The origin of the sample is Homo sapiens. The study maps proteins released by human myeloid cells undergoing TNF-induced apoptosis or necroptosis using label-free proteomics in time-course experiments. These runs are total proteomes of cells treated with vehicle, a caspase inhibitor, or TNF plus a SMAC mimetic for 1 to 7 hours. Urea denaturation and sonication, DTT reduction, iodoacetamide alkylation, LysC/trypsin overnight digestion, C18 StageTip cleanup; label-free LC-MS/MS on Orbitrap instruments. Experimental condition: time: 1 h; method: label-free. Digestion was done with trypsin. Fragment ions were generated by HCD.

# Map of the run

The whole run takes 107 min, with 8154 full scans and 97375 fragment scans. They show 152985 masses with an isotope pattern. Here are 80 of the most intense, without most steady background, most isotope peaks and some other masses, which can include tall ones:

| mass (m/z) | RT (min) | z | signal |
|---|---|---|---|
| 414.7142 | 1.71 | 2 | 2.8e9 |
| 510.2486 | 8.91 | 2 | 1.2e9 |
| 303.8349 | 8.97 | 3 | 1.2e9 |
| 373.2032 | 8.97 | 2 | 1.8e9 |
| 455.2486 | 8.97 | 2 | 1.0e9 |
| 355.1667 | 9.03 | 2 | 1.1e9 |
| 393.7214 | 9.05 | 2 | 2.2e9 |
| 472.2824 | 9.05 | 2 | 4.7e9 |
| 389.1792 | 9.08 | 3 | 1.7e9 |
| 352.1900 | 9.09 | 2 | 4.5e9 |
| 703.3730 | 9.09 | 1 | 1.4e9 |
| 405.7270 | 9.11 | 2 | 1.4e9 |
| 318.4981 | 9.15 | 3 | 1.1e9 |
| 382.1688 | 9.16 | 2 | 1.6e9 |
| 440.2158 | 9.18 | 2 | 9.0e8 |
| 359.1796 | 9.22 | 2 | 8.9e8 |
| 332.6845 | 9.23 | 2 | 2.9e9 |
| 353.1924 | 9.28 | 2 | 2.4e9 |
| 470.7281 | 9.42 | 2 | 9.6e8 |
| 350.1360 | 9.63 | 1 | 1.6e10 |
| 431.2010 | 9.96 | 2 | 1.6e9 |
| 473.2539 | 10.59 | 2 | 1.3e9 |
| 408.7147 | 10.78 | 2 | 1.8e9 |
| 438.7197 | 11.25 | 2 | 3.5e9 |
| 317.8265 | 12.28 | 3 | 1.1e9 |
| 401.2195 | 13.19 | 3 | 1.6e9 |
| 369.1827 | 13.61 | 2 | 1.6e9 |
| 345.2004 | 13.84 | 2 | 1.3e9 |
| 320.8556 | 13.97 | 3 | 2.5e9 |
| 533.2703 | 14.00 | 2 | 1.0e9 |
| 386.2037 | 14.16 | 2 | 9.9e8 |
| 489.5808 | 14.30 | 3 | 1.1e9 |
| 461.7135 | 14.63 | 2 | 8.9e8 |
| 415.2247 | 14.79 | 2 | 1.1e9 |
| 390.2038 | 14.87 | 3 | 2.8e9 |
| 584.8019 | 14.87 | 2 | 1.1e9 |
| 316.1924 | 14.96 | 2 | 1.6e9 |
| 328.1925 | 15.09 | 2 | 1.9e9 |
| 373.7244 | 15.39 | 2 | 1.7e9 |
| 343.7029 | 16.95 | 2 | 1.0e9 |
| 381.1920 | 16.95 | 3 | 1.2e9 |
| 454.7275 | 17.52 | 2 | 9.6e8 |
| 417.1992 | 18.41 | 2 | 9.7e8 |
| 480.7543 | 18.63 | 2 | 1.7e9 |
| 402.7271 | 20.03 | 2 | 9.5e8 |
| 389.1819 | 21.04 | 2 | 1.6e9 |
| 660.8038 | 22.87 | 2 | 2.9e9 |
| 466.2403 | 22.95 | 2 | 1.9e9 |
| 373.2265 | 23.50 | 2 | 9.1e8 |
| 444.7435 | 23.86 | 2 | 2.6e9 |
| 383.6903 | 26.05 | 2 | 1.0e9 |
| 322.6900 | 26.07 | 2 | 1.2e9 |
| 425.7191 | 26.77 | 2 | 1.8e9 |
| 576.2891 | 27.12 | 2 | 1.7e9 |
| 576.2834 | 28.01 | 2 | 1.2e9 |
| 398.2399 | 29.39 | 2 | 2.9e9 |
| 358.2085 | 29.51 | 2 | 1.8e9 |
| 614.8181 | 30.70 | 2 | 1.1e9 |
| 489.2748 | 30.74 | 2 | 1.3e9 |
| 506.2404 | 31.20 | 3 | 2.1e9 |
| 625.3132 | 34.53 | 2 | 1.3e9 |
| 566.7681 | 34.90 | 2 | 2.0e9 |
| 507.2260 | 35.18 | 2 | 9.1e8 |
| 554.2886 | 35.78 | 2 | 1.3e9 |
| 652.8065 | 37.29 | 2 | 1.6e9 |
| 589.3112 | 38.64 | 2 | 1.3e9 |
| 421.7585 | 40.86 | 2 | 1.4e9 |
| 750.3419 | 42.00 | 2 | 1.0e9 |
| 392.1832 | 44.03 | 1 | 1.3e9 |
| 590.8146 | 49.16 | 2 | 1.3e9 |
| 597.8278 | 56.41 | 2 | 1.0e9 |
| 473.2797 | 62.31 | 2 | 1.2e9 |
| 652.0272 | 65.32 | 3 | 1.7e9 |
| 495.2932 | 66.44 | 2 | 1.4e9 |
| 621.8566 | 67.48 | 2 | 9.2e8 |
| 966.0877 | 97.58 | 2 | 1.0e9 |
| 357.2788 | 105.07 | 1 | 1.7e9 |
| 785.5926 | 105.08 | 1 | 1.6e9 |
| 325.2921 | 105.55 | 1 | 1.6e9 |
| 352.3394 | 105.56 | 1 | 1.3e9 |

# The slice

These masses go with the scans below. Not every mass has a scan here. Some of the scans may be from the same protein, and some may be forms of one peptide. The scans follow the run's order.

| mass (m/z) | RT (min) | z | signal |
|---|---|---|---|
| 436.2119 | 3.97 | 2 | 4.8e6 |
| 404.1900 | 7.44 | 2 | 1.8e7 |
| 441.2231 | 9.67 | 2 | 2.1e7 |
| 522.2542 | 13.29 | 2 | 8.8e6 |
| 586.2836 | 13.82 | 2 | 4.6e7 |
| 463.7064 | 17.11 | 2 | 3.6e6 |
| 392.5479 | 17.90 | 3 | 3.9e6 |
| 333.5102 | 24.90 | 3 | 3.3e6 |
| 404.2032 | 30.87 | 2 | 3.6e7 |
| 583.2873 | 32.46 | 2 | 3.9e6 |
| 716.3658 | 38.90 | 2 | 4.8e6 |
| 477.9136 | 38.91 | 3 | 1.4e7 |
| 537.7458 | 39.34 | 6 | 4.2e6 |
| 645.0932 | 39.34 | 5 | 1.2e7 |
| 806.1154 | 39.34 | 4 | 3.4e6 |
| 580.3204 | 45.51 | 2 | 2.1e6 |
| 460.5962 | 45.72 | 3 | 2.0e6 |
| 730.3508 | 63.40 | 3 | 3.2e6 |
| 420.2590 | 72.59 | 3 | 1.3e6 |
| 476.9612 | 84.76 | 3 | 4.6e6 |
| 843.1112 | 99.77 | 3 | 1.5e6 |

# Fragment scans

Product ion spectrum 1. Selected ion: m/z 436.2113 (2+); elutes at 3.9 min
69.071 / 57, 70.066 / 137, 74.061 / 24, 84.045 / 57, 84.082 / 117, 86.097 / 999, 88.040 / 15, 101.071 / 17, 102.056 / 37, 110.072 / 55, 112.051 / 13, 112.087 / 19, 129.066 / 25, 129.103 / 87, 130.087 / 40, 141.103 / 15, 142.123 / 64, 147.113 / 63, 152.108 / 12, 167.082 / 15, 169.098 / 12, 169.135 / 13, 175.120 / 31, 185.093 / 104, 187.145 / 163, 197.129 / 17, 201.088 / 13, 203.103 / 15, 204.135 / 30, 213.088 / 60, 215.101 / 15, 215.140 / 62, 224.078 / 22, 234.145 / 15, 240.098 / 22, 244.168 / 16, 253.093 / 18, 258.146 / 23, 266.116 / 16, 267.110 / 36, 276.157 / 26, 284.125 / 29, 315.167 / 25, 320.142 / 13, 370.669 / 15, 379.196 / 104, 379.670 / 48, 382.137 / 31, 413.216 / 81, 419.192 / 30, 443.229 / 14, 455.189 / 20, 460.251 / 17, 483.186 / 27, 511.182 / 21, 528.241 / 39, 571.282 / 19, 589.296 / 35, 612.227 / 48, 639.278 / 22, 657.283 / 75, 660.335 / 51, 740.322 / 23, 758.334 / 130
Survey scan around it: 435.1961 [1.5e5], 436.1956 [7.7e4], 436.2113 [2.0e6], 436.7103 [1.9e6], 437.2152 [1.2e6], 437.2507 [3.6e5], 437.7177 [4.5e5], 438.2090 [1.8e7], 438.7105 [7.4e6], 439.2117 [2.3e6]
Assigned peaks: y1 +K (147.113); y2 +E (276.157); y3 +H (413.216); y4 +D (528.241); y5 +E (657.283); y6 +T (758.334); y6^2 (379.670); b2 +IT (215.140); y1-18 (129.103); y1-17 (130.087); y2-18 (258.146); y5-18 (639.278); y5-18^2 (320.142); y6-18 (740.322); y6-18^2 (370.669); b2-18 (197.129); a2 (187.145); internal DH (253.093); internal HE (267.110); internal EDH (382.137); internal TEDH (483.186); internal EDHE (511.182); immonium T (74.061); immonium E-18 (84.045); immonium K-17 (84.082); immonium L/I (86.097); immonium D (88.040); immonium E (102.056); immonium H (110.072)
ID: ITEDHEK
Estimated confidence: very high
Other candidates: n/a
Likely co-fragmented peptide: DPAEQQGK [z=2] - y2 (204.135); b2 (213.088); b3 (284.125); y4 (460.251); y5 (589.296); y6 (660.335)

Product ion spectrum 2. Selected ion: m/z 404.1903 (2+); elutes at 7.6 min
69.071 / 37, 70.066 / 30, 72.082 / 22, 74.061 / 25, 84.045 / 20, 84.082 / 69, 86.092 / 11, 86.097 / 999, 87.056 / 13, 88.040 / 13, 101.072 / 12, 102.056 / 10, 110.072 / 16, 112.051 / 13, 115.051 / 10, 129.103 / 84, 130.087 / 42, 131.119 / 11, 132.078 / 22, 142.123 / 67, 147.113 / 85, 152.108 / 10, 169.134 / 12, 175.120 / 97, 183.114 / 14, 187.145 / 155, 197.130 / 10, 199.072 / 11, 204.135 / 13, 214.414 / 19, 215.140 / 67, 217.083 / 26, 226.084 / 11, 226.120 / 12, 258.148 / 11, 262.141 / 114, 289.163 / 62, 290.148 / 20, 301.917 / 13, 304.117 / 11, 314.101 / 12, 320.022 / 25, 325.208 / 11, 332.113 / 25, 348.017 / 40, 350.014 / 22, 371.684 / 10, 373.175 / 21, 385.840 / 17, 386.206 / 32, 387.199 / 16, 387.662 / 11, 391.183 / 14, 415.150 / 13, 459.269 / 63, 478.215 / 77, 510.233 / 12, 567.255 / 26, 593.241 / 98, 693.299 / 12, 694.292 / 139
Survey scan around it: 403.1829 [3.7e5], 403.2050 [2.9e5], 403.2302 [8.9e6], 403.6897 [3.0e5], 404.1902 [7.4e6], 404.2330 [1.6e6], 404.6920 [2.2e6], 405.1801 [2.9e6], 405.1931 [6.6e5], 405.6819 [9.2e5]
Assigned peaks: y1 +K (147.113); y2 +D (262.141); y3 +E (391.183); y4 +S (478.215); y5 +D (593.241); y6 +T (694.292); b2 +IT (215.140); y1-18 (129.103); y1-17 (130.087); y3-18 (373.175); b2-18 (197.130); a2 (187.145); internal TD-18 (199.072); internal TD (217.083); internal TDS (304.117); immonium T (74.061); immonium E-18 (84.045); immonium K-17 (84.082); immonium L/I (86.097); immonium D (88.040); immonium E (102.056)
ID: ITDSEDK
Estimated confidence: very high
Other candidates: n/a

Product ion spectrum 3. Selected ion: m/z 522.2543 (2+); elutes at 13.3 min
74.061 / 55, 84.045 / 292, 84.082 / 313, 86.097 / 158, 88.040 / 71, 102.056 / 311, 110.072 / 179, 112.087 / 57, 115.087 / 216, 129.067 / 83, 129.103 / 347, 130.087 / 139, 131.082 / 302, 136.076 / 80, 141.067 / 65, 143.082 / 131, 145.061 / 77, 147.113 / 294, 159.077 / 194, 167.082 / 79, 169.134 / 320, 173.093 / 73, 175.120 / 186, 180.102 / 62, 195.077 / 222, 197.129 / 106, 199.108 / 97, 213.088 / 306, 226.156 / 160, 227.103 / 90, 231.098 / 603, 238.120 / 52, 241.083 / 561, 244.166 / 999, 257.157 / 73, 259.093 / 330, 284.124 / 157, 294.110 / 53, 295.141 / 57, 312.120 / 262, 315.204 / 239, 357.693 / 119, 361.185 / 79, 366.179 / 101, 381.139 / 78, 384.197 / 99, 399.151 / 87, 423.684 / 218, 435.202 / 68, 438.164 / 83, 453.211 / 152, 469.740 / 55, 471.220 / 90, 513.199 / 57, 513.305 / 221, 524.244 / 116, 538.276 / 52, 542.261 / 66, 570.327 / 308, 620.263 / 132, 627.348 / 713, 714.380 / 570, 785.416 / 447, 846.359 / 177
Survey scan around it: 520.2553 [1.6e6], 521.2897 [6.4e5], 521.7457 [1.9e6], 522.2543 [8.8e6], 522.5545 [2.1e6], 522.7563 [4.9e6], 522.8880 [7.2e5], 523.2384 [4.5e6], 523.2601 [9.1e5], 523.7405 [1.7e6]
Assigned peaks: y1 +K (147.113); y2 +P (244.166); y3 +A (315.204); y5 +PT (513.305); y5^2 (257.157); y6 +G (570.327); y7 +G (627.348); y8 +S (714.380); y8^2 (357.693); y9 +A (785.416); b2 +EE (259.093); y1-18 (129.103); y1-17 (130.087); y2-18 (226.156); b2-18 (241.083); b3-18 (312.120); b4-18 (399.151); b6-18 (513.199); a1 (102.056); a2 (231.098); internal AS-28 (131.082); internal AS-18 (141.067); internal SG (145.061); internal AS (159.077); internal TA (173.093); internal PT (199.108); immonium T (74.061); immonium E-18 (84.045); immonium K-17 (84.082)
ID: EEASGGPTAPK
Estimated confidence: very high
Other candidates: n/a

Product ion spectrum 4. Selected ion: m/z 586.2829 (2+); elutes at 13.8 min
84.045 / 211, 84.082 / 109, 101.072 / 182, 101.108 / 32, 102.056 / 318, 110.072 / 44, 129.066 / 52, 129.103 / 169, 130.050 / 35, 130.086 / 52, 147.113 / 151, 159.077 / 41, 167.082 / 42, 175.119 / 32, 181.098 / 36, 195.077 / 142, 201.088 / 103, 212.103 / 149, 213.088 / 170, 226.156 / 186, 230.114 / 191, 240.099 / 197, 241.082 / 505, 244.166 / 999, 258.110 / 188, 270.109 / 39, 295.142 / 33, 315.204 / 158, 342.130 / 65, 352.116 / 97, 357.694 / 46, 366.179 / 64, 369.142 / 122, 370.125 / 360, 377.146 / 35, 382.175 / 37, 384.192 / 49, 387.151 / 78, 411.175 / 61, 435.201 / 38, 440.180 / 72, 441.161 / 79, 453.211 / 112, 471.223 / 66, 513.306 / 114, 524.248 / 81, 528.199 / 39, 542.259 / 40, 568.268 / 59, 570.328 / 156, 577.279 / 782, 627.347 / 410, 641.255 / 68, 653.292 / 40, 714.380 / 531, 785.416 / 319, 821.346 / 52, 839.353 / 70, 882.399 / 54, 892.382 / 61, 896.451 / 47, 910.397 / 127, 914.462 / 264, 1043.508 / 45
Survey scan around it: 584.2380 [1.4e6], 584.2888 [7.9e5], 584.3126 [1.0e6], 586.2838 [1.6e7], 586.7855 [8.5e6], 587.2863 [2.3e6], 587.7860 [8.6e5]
Relative to scan 3, the neutral mass is about 128.06 Da heavier. Recurring here: that scan's y2, y3, y5, y6, y7, y8, y8^2 and y9. Shifted by that mass: scan 3's b2 to 387.151 (b3 here).
Assigned peaks: y1 +K (147.113); y2 +P (244.166); y3 +A (315.204); y5 +PT (513.306); y6 +G (570.328); y7 +G (627.347); y8 +S (714.380); y8^2 (357.694); y9 +A (785.416); y10 +E (914.462); y11 +E (1043.508); b2 +QE (258.110); b3 +E (387.151); y1-18 (129.103); y1-17 (130.086); y2-18 (226.156); y10-18 (896.451); b2-18 (240.099); b2-17 (241.082); b3-18 (369.142); b3-17 (370.125); b4-18 (440.180); b4-17 (441.161); b5-17 (528.199); b7-18 (641.255); b9-18 (839.353); b10-18 (910.397); a1 (101.072); a2 (230.114); precursor-18^2 (577.279); internal AS (159.077); internal EA (201.088); internal GGP (212.103); immonium E-18 (84.045); immonium K-17 (84.082); immonium K (101.108); immonium E (102.056)
ID: QEEASGGPTAPK
Estimated confidence: very high
Other candidates: n/a

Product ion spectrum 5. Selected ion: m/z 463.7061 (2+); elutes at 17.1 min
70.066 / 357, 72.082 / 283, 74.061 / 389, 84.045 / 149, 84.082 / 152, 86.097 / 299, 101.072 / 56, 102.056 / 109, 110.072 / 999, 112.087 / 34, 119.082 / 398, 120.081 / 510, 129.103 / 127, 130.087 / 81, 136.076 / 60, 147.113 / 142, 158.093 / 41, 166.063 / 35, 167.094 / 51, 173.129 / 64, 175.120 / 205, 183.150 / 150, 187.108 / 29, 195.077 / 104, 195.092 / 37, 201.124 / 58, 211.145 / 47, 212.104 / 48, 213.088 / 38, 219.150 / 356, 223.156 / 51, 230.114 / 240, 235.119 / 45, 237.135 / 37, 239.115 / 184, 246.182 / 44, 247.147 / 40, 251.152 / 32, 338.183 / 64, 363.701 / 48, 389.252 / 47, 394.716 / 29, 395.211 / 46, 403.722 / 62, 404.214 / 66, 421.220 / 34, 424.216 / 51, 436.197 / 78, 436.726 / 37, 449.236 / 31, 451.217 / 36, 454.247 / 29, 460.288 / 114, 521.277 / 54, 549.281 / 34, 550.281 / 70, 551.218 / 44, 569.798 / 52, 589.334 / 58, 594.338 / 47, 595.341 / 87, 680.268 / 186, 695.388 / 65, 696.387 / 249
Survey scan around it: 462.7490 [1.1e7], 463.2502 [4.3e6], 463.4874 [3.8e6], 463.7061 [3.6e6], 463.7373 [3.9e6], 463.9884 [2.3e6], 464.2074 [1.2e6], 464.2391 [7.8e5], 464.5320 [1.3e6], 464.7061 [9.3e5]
Assigned peaks: y1 +R (175.120); y3 +TC(cam) (436.197); y4 +D (551.218); y5 +E (680.268); b2 +FV (247.147); y1-17 (158.093); a2 (219.150); immonium V (72.082); immonium T (74.061); immonium E-18 (84.045); immonium E (102.056); immonium R-17 (112.087); immonium F (120.081)
ID: FVEDTC(cam)R
Estimated confidence: high
Other candidates: n/a

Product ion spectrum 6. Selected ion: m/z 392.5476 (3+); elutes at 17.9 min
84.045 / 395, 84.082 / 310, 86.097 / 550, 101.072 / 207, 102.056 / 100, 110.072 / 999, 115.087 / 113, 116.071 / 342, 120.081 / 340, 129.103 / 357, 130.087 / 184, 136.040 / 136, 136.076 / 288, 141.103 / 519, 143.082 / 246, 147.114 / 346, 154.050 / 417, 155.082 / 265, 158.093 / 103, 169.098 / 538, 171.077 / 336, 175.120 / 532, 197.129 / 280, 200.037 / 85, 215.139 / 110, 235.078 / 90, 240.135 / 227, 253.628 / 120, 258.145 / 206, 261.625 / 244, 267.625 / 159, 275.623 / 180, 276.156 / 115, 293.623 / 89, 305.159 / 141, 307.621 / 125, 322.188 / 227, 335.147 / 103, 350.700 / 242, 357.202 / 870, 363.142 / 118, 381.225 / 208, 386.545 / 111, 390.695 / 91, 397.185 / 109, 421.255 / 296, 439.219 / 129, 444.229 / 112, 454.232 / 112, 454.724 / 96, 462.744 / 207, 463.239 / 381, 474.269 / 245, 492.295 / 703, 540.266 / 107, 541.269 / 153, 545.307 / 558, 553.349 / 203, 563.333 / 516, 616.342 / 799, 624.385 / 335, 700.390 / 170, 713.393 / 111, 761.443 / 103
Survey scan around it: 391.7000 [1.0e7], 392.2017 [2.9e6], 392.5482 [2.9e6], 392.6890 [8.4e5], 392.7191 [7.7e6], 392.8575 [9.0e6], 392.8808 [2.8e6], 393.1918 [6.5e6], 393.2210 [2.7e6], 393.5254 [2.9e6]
Assigned peaks: y1 +P (116.071); y5 (553.349); y6 +A (624.385); y7 +H (761.443); y7^2 (381.225); y2-18 (169.098); b4-18 (397.185); b5-18^2 (267.625); a1 (101.072); precursor-18^3 (386.545); immonium Q-17 (84.045); immonium L/I (86.097); immonium H (110.072)
ID: QASQHALRPAP
Estimated confidence: high
Other candidates: n/a
Likely co-fragmented peptide: SM(ox)QNHAAVFR [z=3] - y1 (175.120); b2 (235.078); y2 (322.188); y3 (421.255); y4 (492.295); y5 (563.333); y6 (700.390)

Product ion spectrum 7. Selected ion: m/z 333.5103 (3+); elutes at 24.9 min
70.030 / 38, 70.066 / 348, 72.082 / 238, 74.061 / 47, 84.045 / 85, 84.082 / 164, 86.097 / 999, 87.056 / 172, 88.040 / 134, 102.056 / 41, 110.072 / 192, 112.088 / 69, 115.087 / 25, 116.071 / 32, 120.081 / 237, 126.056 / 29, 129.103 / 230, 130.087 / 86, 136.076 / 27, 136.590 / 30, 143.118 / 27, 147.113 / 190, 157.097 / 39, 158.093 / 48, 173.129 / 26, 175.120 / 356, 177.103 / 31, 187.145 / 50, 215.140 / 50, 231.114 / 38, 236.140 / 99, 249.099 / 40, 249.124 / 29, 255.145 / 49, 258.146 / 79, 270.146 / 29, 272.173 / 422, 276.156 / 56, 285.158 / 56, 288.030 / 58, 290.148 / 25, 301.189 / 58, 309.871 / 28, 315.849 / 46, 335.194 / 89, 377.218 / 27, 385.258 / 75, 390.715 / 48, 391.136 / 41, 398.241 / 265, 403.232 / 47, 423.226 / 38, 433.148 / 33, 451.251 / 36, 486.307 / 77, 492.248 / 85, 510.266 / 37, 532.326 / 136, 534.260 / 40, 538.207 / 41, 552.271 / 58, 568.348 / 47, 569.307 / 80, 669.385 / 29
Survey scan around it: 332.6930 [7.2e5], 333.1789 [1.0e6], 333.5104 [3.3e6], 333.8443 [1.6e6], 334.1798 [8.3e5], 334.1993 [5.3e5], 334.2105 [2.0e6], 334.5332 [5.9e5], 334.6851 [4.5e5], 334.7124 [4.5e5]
Assigned peaks: y1 +R (175.120); y2 +P (272.173); y2^2 (136.590); y3 +L (385.258); y4 +F (532.326); y5 +H (669.385); y5^2 (335.194); y1-17 (158.093); y2-17 (255.145); y6-17^2 (390.715); a1 (87.056); immonium P (70.066); immonium Q-17 (84.045); immonium L/I (86.097); immonium H (110.072); immonium R-17 (112.088); immonium F (120.081)
ID: NSQHFLPR
Estimated confidence: very high
Other candidates: n/a

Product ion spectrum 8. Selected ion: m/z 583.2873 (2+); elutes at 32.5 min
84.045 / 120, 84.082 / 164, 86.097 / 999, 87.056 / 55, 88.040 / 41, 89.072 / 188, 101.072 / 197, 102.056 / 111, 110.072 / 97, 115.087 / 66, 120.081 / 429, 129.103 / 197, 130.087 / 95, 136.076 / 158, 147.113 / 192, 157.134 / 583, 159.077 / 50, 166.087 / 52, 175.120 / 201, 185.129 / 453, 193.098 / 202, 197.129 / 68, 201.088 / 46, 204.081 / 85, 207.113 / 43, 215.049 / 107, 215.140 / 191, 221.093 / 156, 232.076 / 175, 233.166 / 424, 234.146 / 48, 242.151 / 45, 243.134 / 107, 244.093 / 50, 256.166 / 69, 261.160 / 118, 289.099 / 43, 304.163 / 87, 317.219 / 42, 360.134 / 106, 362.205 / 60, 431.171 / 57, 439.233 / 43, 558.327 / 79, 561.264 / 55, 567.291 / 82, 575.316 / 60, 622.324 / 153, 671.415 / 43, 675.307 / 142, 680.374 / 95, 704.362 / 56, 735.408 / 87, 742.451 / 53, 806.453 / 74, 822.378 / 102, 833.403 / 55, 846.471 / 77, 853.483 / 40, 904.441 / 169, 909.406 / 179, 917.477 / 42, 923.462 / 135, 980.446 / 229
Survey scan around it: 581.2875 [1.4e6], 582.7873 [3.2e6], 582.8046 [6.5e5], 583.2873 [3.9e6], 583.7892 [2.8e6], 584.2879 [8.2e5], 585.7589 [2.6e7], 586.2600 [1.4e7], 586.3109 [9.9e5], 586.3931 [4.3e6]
Assigned peaks: y1 +K (147.113); y2 +S (234.146); y6 (622.324); y7 +L (735.408); y8 +A (806.453); b2 +AC(cam) (232.076); b3 +Q (360.134); b4 +A (431.171); y1-18 (129.103); y1-17 (130.087); y6-64 (558.327); y8-64 (742.451); y9-17 (917.477); a2 (204.081); internal ALG (242.151); immonium Q-17 (84.045); immonium K-17 (84.082); immonium L/I (86.097); immonium Q (101.072)
ID: AC(cam)QALGAM(ox)LSK
Estimated confidence: very high
Other candidates: n/a
Likely co-fragmented peptide: FIAEEAAASGAK [z=2] - b2 (261.160); y4 (362.205); y7 (575.316); y8 (704.362); y9 (833.403); y10 (904.441)

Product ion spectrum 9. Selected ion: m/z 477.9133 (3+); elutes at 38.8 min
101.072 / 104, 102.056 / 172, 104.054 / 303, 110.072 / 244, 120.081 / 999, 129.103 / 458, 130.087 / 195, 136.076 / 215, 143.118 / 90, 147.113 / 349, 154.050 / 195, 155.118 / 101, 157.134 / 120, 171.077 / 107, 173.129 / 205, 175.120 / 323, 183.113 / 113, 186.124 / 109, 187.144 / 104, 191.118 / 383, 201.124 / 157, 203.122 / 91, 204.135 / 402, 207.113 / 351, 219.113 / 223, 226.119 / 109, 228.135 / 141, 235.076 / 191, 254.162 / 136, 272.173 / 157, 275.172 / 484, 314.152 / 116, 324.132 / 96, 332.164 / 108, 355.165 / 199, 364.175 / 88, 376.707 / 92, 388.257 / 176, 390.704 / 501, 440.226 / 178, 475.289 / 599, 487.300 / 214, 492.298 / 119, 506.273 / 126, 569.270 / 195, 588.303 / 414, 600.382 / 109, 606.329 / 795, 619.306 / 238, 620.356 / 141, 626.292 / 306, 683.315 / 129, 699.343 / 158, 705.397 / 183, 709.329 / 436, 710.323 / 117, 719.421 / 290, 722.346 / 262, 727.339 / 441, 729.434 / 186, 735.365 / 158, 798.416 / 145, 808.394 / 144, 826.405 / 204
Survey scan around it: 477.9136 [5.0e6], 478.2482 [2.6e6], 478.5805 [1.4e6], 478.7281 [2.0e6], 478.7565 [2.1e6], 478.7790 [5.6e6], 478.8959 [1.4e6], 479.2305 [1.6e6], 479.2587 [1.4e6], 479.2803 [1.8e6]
Assigned peaks: y1 +K (147.113); y2 +G (204.135); y3 +A (275.172); y4 +L (388.257); y5 +S (475.289); y6 +M (606.329); y7 +V (705.397); b2 +RP (254.162); b4 +GE (440.226); b5 +E (569.270); b6 +G (626.292); b7 +T (727.339); b7^2 (364.175); b8 +V (826.405); y1-18 (129.103); y1-17 (130.087); y2-18 (186.124); b7-18 (709.329); b7-18^2 (355.165); b8-18 (808.394); a7 (699.343); a8 (798.416); internal TVM-18 (314.152); internal TVM (332.164); immonium E (102.056); immonium M (104.054)
ID: RPGEEGTVMSLAGK
Estimated confidence: very high
Other candidates: n/a

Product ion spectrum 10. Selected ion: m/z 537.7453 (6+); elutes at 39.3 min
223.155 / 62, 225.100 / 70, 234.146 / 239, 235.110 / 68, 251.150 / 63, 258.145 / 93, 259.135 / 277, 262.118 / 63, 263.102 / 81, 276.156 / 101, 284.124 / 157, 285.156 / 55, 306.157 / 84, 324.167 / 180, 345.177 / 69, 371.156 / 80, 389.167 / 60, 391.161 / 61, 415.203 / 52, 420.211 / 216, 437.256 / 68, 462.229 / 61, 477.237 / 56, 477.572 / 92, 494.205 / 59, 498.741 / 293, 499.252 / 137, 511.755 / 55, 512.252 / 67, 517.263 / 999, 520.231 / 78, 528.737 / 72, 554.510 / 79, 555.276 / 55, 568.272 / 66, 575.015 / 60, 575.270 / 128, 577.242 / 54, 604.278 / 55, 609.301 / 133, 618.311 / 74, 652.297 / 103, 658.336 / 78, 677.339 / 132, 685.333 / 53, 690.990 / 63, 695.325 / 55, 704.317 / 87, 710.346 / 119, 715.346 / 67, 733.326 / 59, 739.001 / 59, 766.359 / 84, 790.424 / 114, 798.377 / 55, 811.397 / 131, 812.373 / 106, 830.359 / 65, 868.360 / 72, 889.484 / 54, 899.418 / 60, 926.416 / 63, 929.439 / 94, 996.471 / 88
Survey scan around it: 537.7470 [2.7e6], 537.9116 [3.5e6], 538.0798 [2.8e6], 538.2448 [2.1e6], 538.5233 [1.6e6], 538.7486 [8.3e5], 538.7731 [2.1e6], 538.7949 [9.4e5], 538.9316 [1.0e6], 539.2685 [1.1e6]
Assigned peaks: y2 +SK (234.146); y4 +GE (420.211); y5 +P (517.263); y5^2 (259.135); y6 +T (618.311); b3 +VSH (324.167); b4 +I (437.256); b9^2 (511.755); b12^2 +VGH (658.336); b13^2 +N (715.346); b13^3 (477.237); y3-18 (345.177); y5-18 (499.252); b3-18 (306.157); internal PGE (284.124); internal PGES (371.156); b13^3+i (477.572); b9^2+i (512.252)
ID: VSHITFAHEVGHNFGSPHDSGTEC(cam)TPGESK
Estimated confidence: high
Other candidates: n/a
Likely co-fragmented peptide: GTRPEDSSVLIPTDNSTPHK [z=4] - y7 (798.377); y8 (899.418); b9 (929.439); y9 (996.471)

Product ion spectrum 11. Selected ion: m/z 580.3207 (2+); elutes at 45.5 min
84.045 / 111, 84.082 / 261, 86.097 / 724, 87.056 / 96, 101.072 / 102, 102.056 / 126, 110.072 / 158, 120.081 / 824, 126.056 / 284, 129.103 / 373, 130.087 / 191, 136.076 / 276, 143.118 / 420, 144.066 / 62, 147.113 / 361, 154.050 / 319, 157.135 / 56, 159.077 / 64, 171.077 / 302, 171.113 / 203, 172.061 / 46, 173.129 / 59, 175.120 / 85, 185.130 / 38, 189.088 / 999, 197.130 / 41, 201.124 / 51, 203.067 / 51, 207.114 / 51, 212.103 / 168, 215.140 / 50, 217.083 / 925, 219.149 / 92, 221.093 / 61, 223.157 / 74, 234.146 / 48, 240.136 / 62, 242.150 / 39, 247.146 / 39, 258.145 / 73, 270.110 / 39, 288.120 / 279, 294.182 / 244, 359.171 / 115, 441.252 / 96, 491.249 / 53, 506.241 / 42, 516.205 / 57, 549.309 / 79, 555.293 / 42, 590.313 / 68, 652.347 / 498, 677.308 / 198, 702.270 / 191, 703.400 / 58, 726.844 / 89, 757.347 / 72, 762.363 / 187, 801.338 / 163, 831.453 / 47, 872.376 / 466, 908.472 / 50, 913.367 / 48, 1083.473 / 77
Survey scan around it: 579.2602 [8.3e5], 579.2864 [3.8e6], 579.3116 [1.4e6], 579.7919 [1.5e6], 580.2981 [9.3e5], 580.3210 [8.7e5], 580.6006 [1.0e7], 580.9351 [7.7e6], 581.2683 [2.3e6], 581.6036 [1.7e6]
Assigned peaks: y1 +K (147.113); y5 (491.249); y6 +V (590.313); y7 +I (703.400); y8 +Q (831.453); b2 +GI (171.113); b3 +S (258.145); y1-18 (129.103); y1-17 (130.087); b3-18 (240.136); a2 (143.118); immonium Q-17 (84.045); immonium K-17 (84.082); immonium L/I (86.097); immonium Q (101.072)
ID: GISAQIVSAADK
Estimated confidence: very high
Other candidates: n/a

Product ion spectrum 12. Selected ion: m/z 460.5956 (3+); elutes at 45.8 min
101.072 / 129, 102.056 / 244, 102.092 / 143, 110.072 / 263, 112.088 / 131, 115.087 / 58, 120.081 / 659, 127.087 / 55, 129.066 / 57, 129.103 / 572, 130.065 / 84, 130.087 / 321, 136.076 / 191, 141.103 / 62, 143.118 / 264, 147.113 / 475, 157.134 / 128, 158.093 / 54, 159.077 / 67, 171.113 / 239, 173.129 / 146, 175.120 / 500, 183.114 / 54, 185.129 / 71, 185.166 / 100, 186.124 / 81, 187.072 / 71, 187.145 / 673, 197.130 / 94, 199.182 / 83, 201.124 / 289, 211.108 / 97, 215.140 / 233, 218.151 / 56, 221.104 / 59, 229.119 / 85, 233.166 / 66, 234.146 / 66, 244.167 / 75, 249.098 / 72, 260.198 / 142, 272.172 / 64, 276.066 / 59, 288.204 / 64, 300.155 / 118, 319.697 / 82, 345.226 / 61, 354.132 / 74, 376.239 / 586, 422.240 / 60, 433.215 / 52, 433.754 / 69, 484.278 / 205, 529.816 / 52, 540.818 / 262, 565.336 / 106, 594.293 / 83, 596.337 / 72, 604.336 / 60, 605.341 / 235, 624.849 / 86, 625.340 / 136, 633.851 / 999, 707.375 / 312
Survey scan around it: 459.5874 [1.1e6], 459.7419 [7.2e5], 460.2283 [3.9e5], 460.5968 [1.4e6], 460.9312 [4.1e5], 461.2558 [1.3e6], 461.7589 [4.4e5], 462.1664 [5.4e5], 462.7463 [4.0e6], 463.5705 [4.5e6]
Assigned peaks: y1 +R (175.120); y5^2 (319.697); y6^2 +L (376.239); y7^2 +D (433.754); y8^2 +T (484.278); y9^2 +L (540.818); y10^2 +E (605.341); y11^2 +G (633.851); b2 +LG (171.113); b3 +E (300.155); y1-17 (158.093); y10-18^2 (596.337); y11-18^2 (624.849); y11-17^2 (625.340); a2 (143.118); immonium E (102.056); immonium H (110.072); immonium R-17 (112.088)
ID: LGELTDLHGLRR
Estimated confidence: very high
Other candidates: n/a

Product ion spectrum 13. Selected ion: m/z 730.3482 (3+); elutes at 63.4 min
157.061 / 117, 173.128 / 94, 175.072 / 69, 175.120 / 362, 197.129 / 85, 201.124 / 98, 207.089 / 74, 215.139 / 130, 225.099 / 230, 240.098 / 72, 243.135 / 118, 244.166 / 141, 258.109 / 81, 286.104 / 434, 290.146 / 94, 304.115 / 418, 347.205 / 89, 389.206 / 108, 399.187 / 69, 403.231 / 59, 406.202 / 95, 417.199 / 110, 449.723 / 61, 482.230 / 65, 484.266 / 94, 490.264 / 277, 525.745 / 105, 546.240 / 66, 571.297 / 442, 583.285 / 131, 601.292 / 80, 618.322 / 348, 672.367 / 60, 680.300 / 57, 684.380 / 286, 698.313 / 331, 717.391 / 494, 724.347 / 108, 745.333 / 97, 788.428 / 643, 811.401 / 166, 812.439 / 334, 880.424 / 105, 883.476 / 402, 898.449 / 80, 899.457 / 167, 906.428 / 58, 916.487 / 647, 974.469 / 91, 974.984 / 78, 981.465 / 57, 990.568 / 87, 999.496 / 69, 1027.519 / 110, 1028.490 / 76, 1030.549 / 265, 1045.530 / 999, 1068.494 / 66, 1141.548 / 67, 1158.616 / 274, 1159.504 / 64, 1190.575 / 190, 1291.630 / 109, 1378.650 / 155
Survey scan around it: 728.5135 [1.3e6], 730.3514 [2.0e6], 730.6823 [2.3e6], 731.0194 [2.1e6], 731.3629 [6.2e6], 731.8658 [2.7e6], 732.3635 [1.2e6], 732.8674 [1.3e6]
Assigned peaks: y1 +R (175.120); y3 +TA (347.205); y4 +H (484.266); y5 +S (571.297); y6 +I (684.380); y7 +Q (812.439); y8 +A (883.476); y9 +F (1030.549); y10 +C(cam) (1190.575); y11 +T (1291.630); y12 +S (1378.650); b2 +HS (225.099); b6 (583.285); b7 +D (698.313); b8 +L (811.401); b8^2 (406.202); b9^2 +S (449.723); b11 +TC(cam) (1159.504); y18-17^2 (974.469); b7-18 (680.300); b9-18 (880.424); b10-18 (981.465); precursor-18^3 (724.347); internal DLST (417.199)
ID: HSTSAVDLSTC(cam)FAQISHTAR
Estimated confidence: high
Other candidates: n/a

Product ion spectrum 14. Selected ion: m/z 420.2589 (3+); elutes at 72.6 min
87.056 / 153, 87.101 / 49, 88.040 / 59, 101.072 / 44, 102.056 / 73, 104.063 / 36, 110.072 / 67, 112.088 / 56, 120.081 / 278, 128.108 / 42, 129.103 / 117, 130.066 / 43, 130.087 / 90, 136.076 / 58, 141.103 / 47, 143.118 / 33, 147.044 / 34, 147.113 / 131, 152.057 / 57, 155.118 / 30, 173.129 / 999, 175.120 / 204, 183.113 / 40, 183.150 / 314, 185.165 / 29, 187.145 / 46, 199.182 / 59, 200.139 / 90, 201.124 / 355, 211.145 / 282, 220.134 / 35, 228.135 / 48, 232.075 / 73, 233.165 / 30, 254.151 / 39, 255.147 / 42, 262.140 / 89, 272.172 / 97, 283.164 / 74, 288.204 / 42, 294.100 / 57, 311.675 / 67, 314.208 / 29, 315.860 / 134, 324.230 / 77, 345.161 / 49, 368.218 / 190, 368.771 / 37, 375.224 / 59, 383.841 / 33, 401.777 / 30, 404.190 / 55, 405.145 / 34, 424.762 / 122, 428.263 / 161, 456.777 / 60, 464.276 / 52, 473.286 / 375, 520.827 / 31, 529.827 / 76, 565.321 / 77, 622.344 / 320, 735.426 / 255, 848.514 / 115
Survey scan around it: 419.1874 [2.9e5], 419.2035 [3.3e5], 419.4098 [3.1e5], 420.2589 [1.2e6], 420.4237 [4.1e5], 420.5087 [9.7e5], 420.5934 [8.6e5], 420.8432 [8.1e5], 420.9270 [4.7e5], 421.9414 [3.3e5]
Assigned peaks: y1 +R (175.120); y2 +P (272.172); y4 +GV (428.263); y5 +H (565.321); y5^2 (283.164); y6 +G (622.344); y6^2 (311.675); y7 +L (735.426); y7^2 (368.218); y8 +L (848.514); y8^2 (424.762); y9^2 +P (473.286); y9^3 (315.860); y10^2 +L (529.827); b2 +SI (201.124); b3 +L (314.208); y2-17 (255.147); b2-18 (183.113); a2 (173.129); internal LP-28 (183.150); internal LP (211.145); internal GVP (254.151); internal ILP (324.230); immonium H (110.072); immonium R-17 (112.088)
ID: SILPLLGHGVPR
Estimated confidence: very high
Other candidates: n/a

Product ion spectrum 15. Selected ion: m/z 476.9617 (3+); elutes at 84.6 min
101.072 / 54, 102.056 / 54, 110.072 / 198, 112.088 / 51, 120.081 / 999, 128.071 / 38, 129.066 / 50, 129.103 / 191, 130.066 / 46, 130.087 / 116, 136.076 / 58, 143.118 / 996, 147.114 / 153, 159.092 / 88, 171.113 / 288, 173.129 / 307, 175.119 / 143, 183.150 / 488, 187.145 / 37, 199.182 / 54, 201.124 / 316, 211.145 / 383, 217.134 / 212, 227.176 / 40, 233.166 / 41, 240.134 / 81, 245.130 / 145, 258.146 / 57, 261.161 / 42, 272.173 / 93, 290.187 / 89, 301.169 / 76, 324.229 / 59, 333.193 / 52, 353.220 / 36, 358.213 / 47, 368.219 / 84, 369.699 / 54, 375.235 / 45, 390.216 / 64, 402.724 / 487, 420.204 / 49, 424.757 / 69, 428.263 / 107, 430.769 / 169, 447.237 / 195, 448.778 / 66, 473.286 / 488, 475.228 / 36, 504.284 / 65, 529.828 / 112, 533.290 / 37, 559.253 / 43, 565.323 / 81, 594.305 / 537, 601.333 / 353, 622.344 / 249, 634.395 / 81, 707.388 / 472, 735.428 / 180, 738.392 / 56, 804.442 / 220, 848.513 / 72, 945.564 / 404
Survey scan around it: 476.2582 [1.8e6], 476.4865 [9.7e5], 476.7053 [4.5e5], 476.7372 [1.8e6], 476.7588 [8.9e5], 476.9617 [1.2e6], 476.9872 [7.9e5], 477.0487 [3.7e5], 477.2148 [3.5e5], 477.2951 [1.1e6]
Against scan 14, this peptide measures about 170.11 Da heavier. Recurring here: scan 14's y4, y5, y6, y7, y7^2, y8, y8^2 and y9^2.
Assigned peaks: y1 +R (175.119); y2 +P (272.173); y4 +GV (428.263); y5 +H (565.323); y6 +G (622.344); y7 +L (735.428); y7^2 (368.219); y8 +L (848.513); y8^2 (424.757); y9 +P (945.564); y9^2 (473.286); b2 +AV (171.113); b3 +S (258.146); b11^2 (529.828); b3-18 (240.134); b4-18 (353.220); a2 (143.118); internal ILP (324.229); immonium H (110.072); immonium R-17 (112.088)
ID: AVSILPLLGHGVPR
Estimated confidence: very high
Other candidates: n/a
Likely co-fragmented peptide: FPLFGGWK [z=2] - y1 (147.114); b2 (245.130); y2 (333.193); b3 (358.213); y3 (390.216); y4 (447.237); y5 (594.305); y6 (707.388); y7 (804.442)

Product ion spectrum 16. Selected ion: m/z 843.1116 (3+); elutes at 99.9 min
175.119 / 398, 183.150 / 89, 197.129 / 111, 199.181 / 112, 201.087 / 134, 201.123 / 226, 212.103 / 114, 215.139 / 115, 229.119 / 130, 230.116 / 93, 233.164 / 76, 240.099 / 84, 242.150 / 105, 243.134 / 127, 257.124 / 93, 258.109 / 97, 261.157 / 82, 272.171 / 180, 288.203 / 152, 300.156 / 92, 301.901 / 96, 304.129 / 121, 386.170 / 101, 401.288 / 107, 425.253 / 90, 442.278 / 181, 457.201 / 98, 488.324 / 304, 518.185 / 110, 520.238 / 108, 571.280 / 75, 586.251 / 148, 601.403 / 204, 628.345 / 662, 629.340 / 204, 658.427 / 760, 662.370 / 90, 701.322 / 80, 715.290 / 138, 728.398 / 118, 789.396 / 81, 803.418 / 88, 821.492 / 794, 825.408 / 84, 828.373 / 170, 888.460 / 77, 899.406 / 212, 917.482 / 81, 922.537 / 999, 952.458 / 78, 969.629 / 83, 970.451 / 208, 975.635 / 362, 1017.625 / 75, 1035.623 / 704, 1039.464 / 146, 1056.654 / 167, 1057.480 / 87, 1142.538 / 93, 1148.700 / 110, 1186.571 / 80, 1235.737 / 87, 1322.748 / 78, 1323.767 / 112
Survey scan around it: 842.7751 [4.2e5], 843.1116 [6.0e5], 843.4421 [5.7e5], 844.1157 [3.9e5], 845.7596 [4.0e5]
Assigned peaks: y1 +R (175.119); y2 +I (288.203); y3 +L (401.288); y4 +S (488.324); y5 +L (601.403); y6 +G (658.427); y7 +Y (821.492); y8 +T (922.537); y9 +L (1035.623); y10 +L (1148.700); y11 +S (1235.737); b2 +AE (201.087); b4 +QQ (457.201); b5 +E (586.251); b6 +E (715.290); b7 +L (828.373); b8 +A (899.406); b9 +A (970.451); b10 +S (1057.480); b10-18 (1039.464); internal LT-18 (197.129); internal SL (201.123); internal AAS-18 (212.103); internal LT (215.139); internal AAS (230.116); internal EQ-18 (240.099); internal EL (243.134); internal QQ (257.124); internal EQ (258.109); internal EQQ (386.170)
ID: AEQQEELAASFSSLLTYGLSLIR with an M+1 precursor
Estimated confidence: very high
Other candidates: n/a

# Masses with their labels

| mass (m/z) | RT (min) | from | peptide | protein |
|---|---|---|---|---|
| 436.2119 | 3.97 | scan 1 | ITEDHEK | RPF2 |
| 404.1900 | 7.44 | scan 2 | ITDSEDK | BSG |
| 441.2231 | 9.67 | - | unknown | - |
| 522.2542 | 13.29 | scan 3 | EEASGGPTAPK | VASP |
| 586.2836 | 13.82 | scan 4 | QEEASGGPTAPK | VASP |
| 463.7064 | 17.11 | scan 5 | FVEDTC(cam)R | UNC13D |
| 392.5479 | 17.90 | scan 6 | QASQHALRPAP | UNC13D |
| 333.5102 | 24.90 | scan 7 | NSQHFLPR | GINS1 |
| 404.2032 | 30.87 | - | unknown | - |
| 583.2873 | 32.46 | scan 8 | AC(cam)QALGAM(ox)LSK | NELFCD |
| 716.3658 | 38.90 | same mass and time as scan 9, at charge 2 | RPGEEGTVMSLAGK | TOMM40 |
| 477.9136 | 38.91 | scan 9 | RPGEEGTVMSLAGK | TOMM40 |
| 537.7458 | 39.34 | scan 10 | VSHITFAHEVGHNFGSPHDSGTEC(cam)TPGESK | ADAM10 |
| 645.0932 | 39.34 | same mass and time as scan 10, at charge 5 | VSHITFAHEVGHNFGSPHDSGTEC(cam)TPGESK | ADAM10 |
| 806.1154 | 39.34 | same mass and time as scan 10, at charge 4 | VSHITFAHEVGHNFGSPHDSGTEC(cam)TPGESK | ADAM10 |
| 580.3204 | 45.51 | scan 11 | GISAQIVSAADK | VPS8 |
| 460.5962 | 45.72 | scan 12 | LGELTDLHGLRR | UNC13D |
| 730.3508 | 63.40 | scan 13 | HSTSAVDLSTC(cam)FAQISHTAR | UNC13D |
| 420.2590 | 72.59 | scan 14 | SILPLLGHGVPR | WBP11 |
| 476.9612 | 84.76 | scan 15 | AVSILPLLGHGVPR | WBP11 |
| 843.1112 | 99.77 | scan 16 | AEQQEELAASFSSLLTYGLSLIR with an M+1 precursor | UNC13D |

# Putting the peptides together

- Scans 3 and 4: 2 peptides of Vasodilator-stimulated phosphoprotein (VASP, P50552). These scans cover residues 241-252 of its 380 residues.
- Scans 5, 6, 12, 13 and 16: 5 peptides of Protein unc-13 homolog D (UNC13D, Q70J99). These scans cover residues 217-228, 389-411, 626-645, 662-668 and 1080-1090 of its 1090 residues.
- Scans 14 and 15: 2 peptides of WW domain-binding protein 11 (WBP11, Q9Y2W2). These scans cover residues 179-192 of its 641 residues.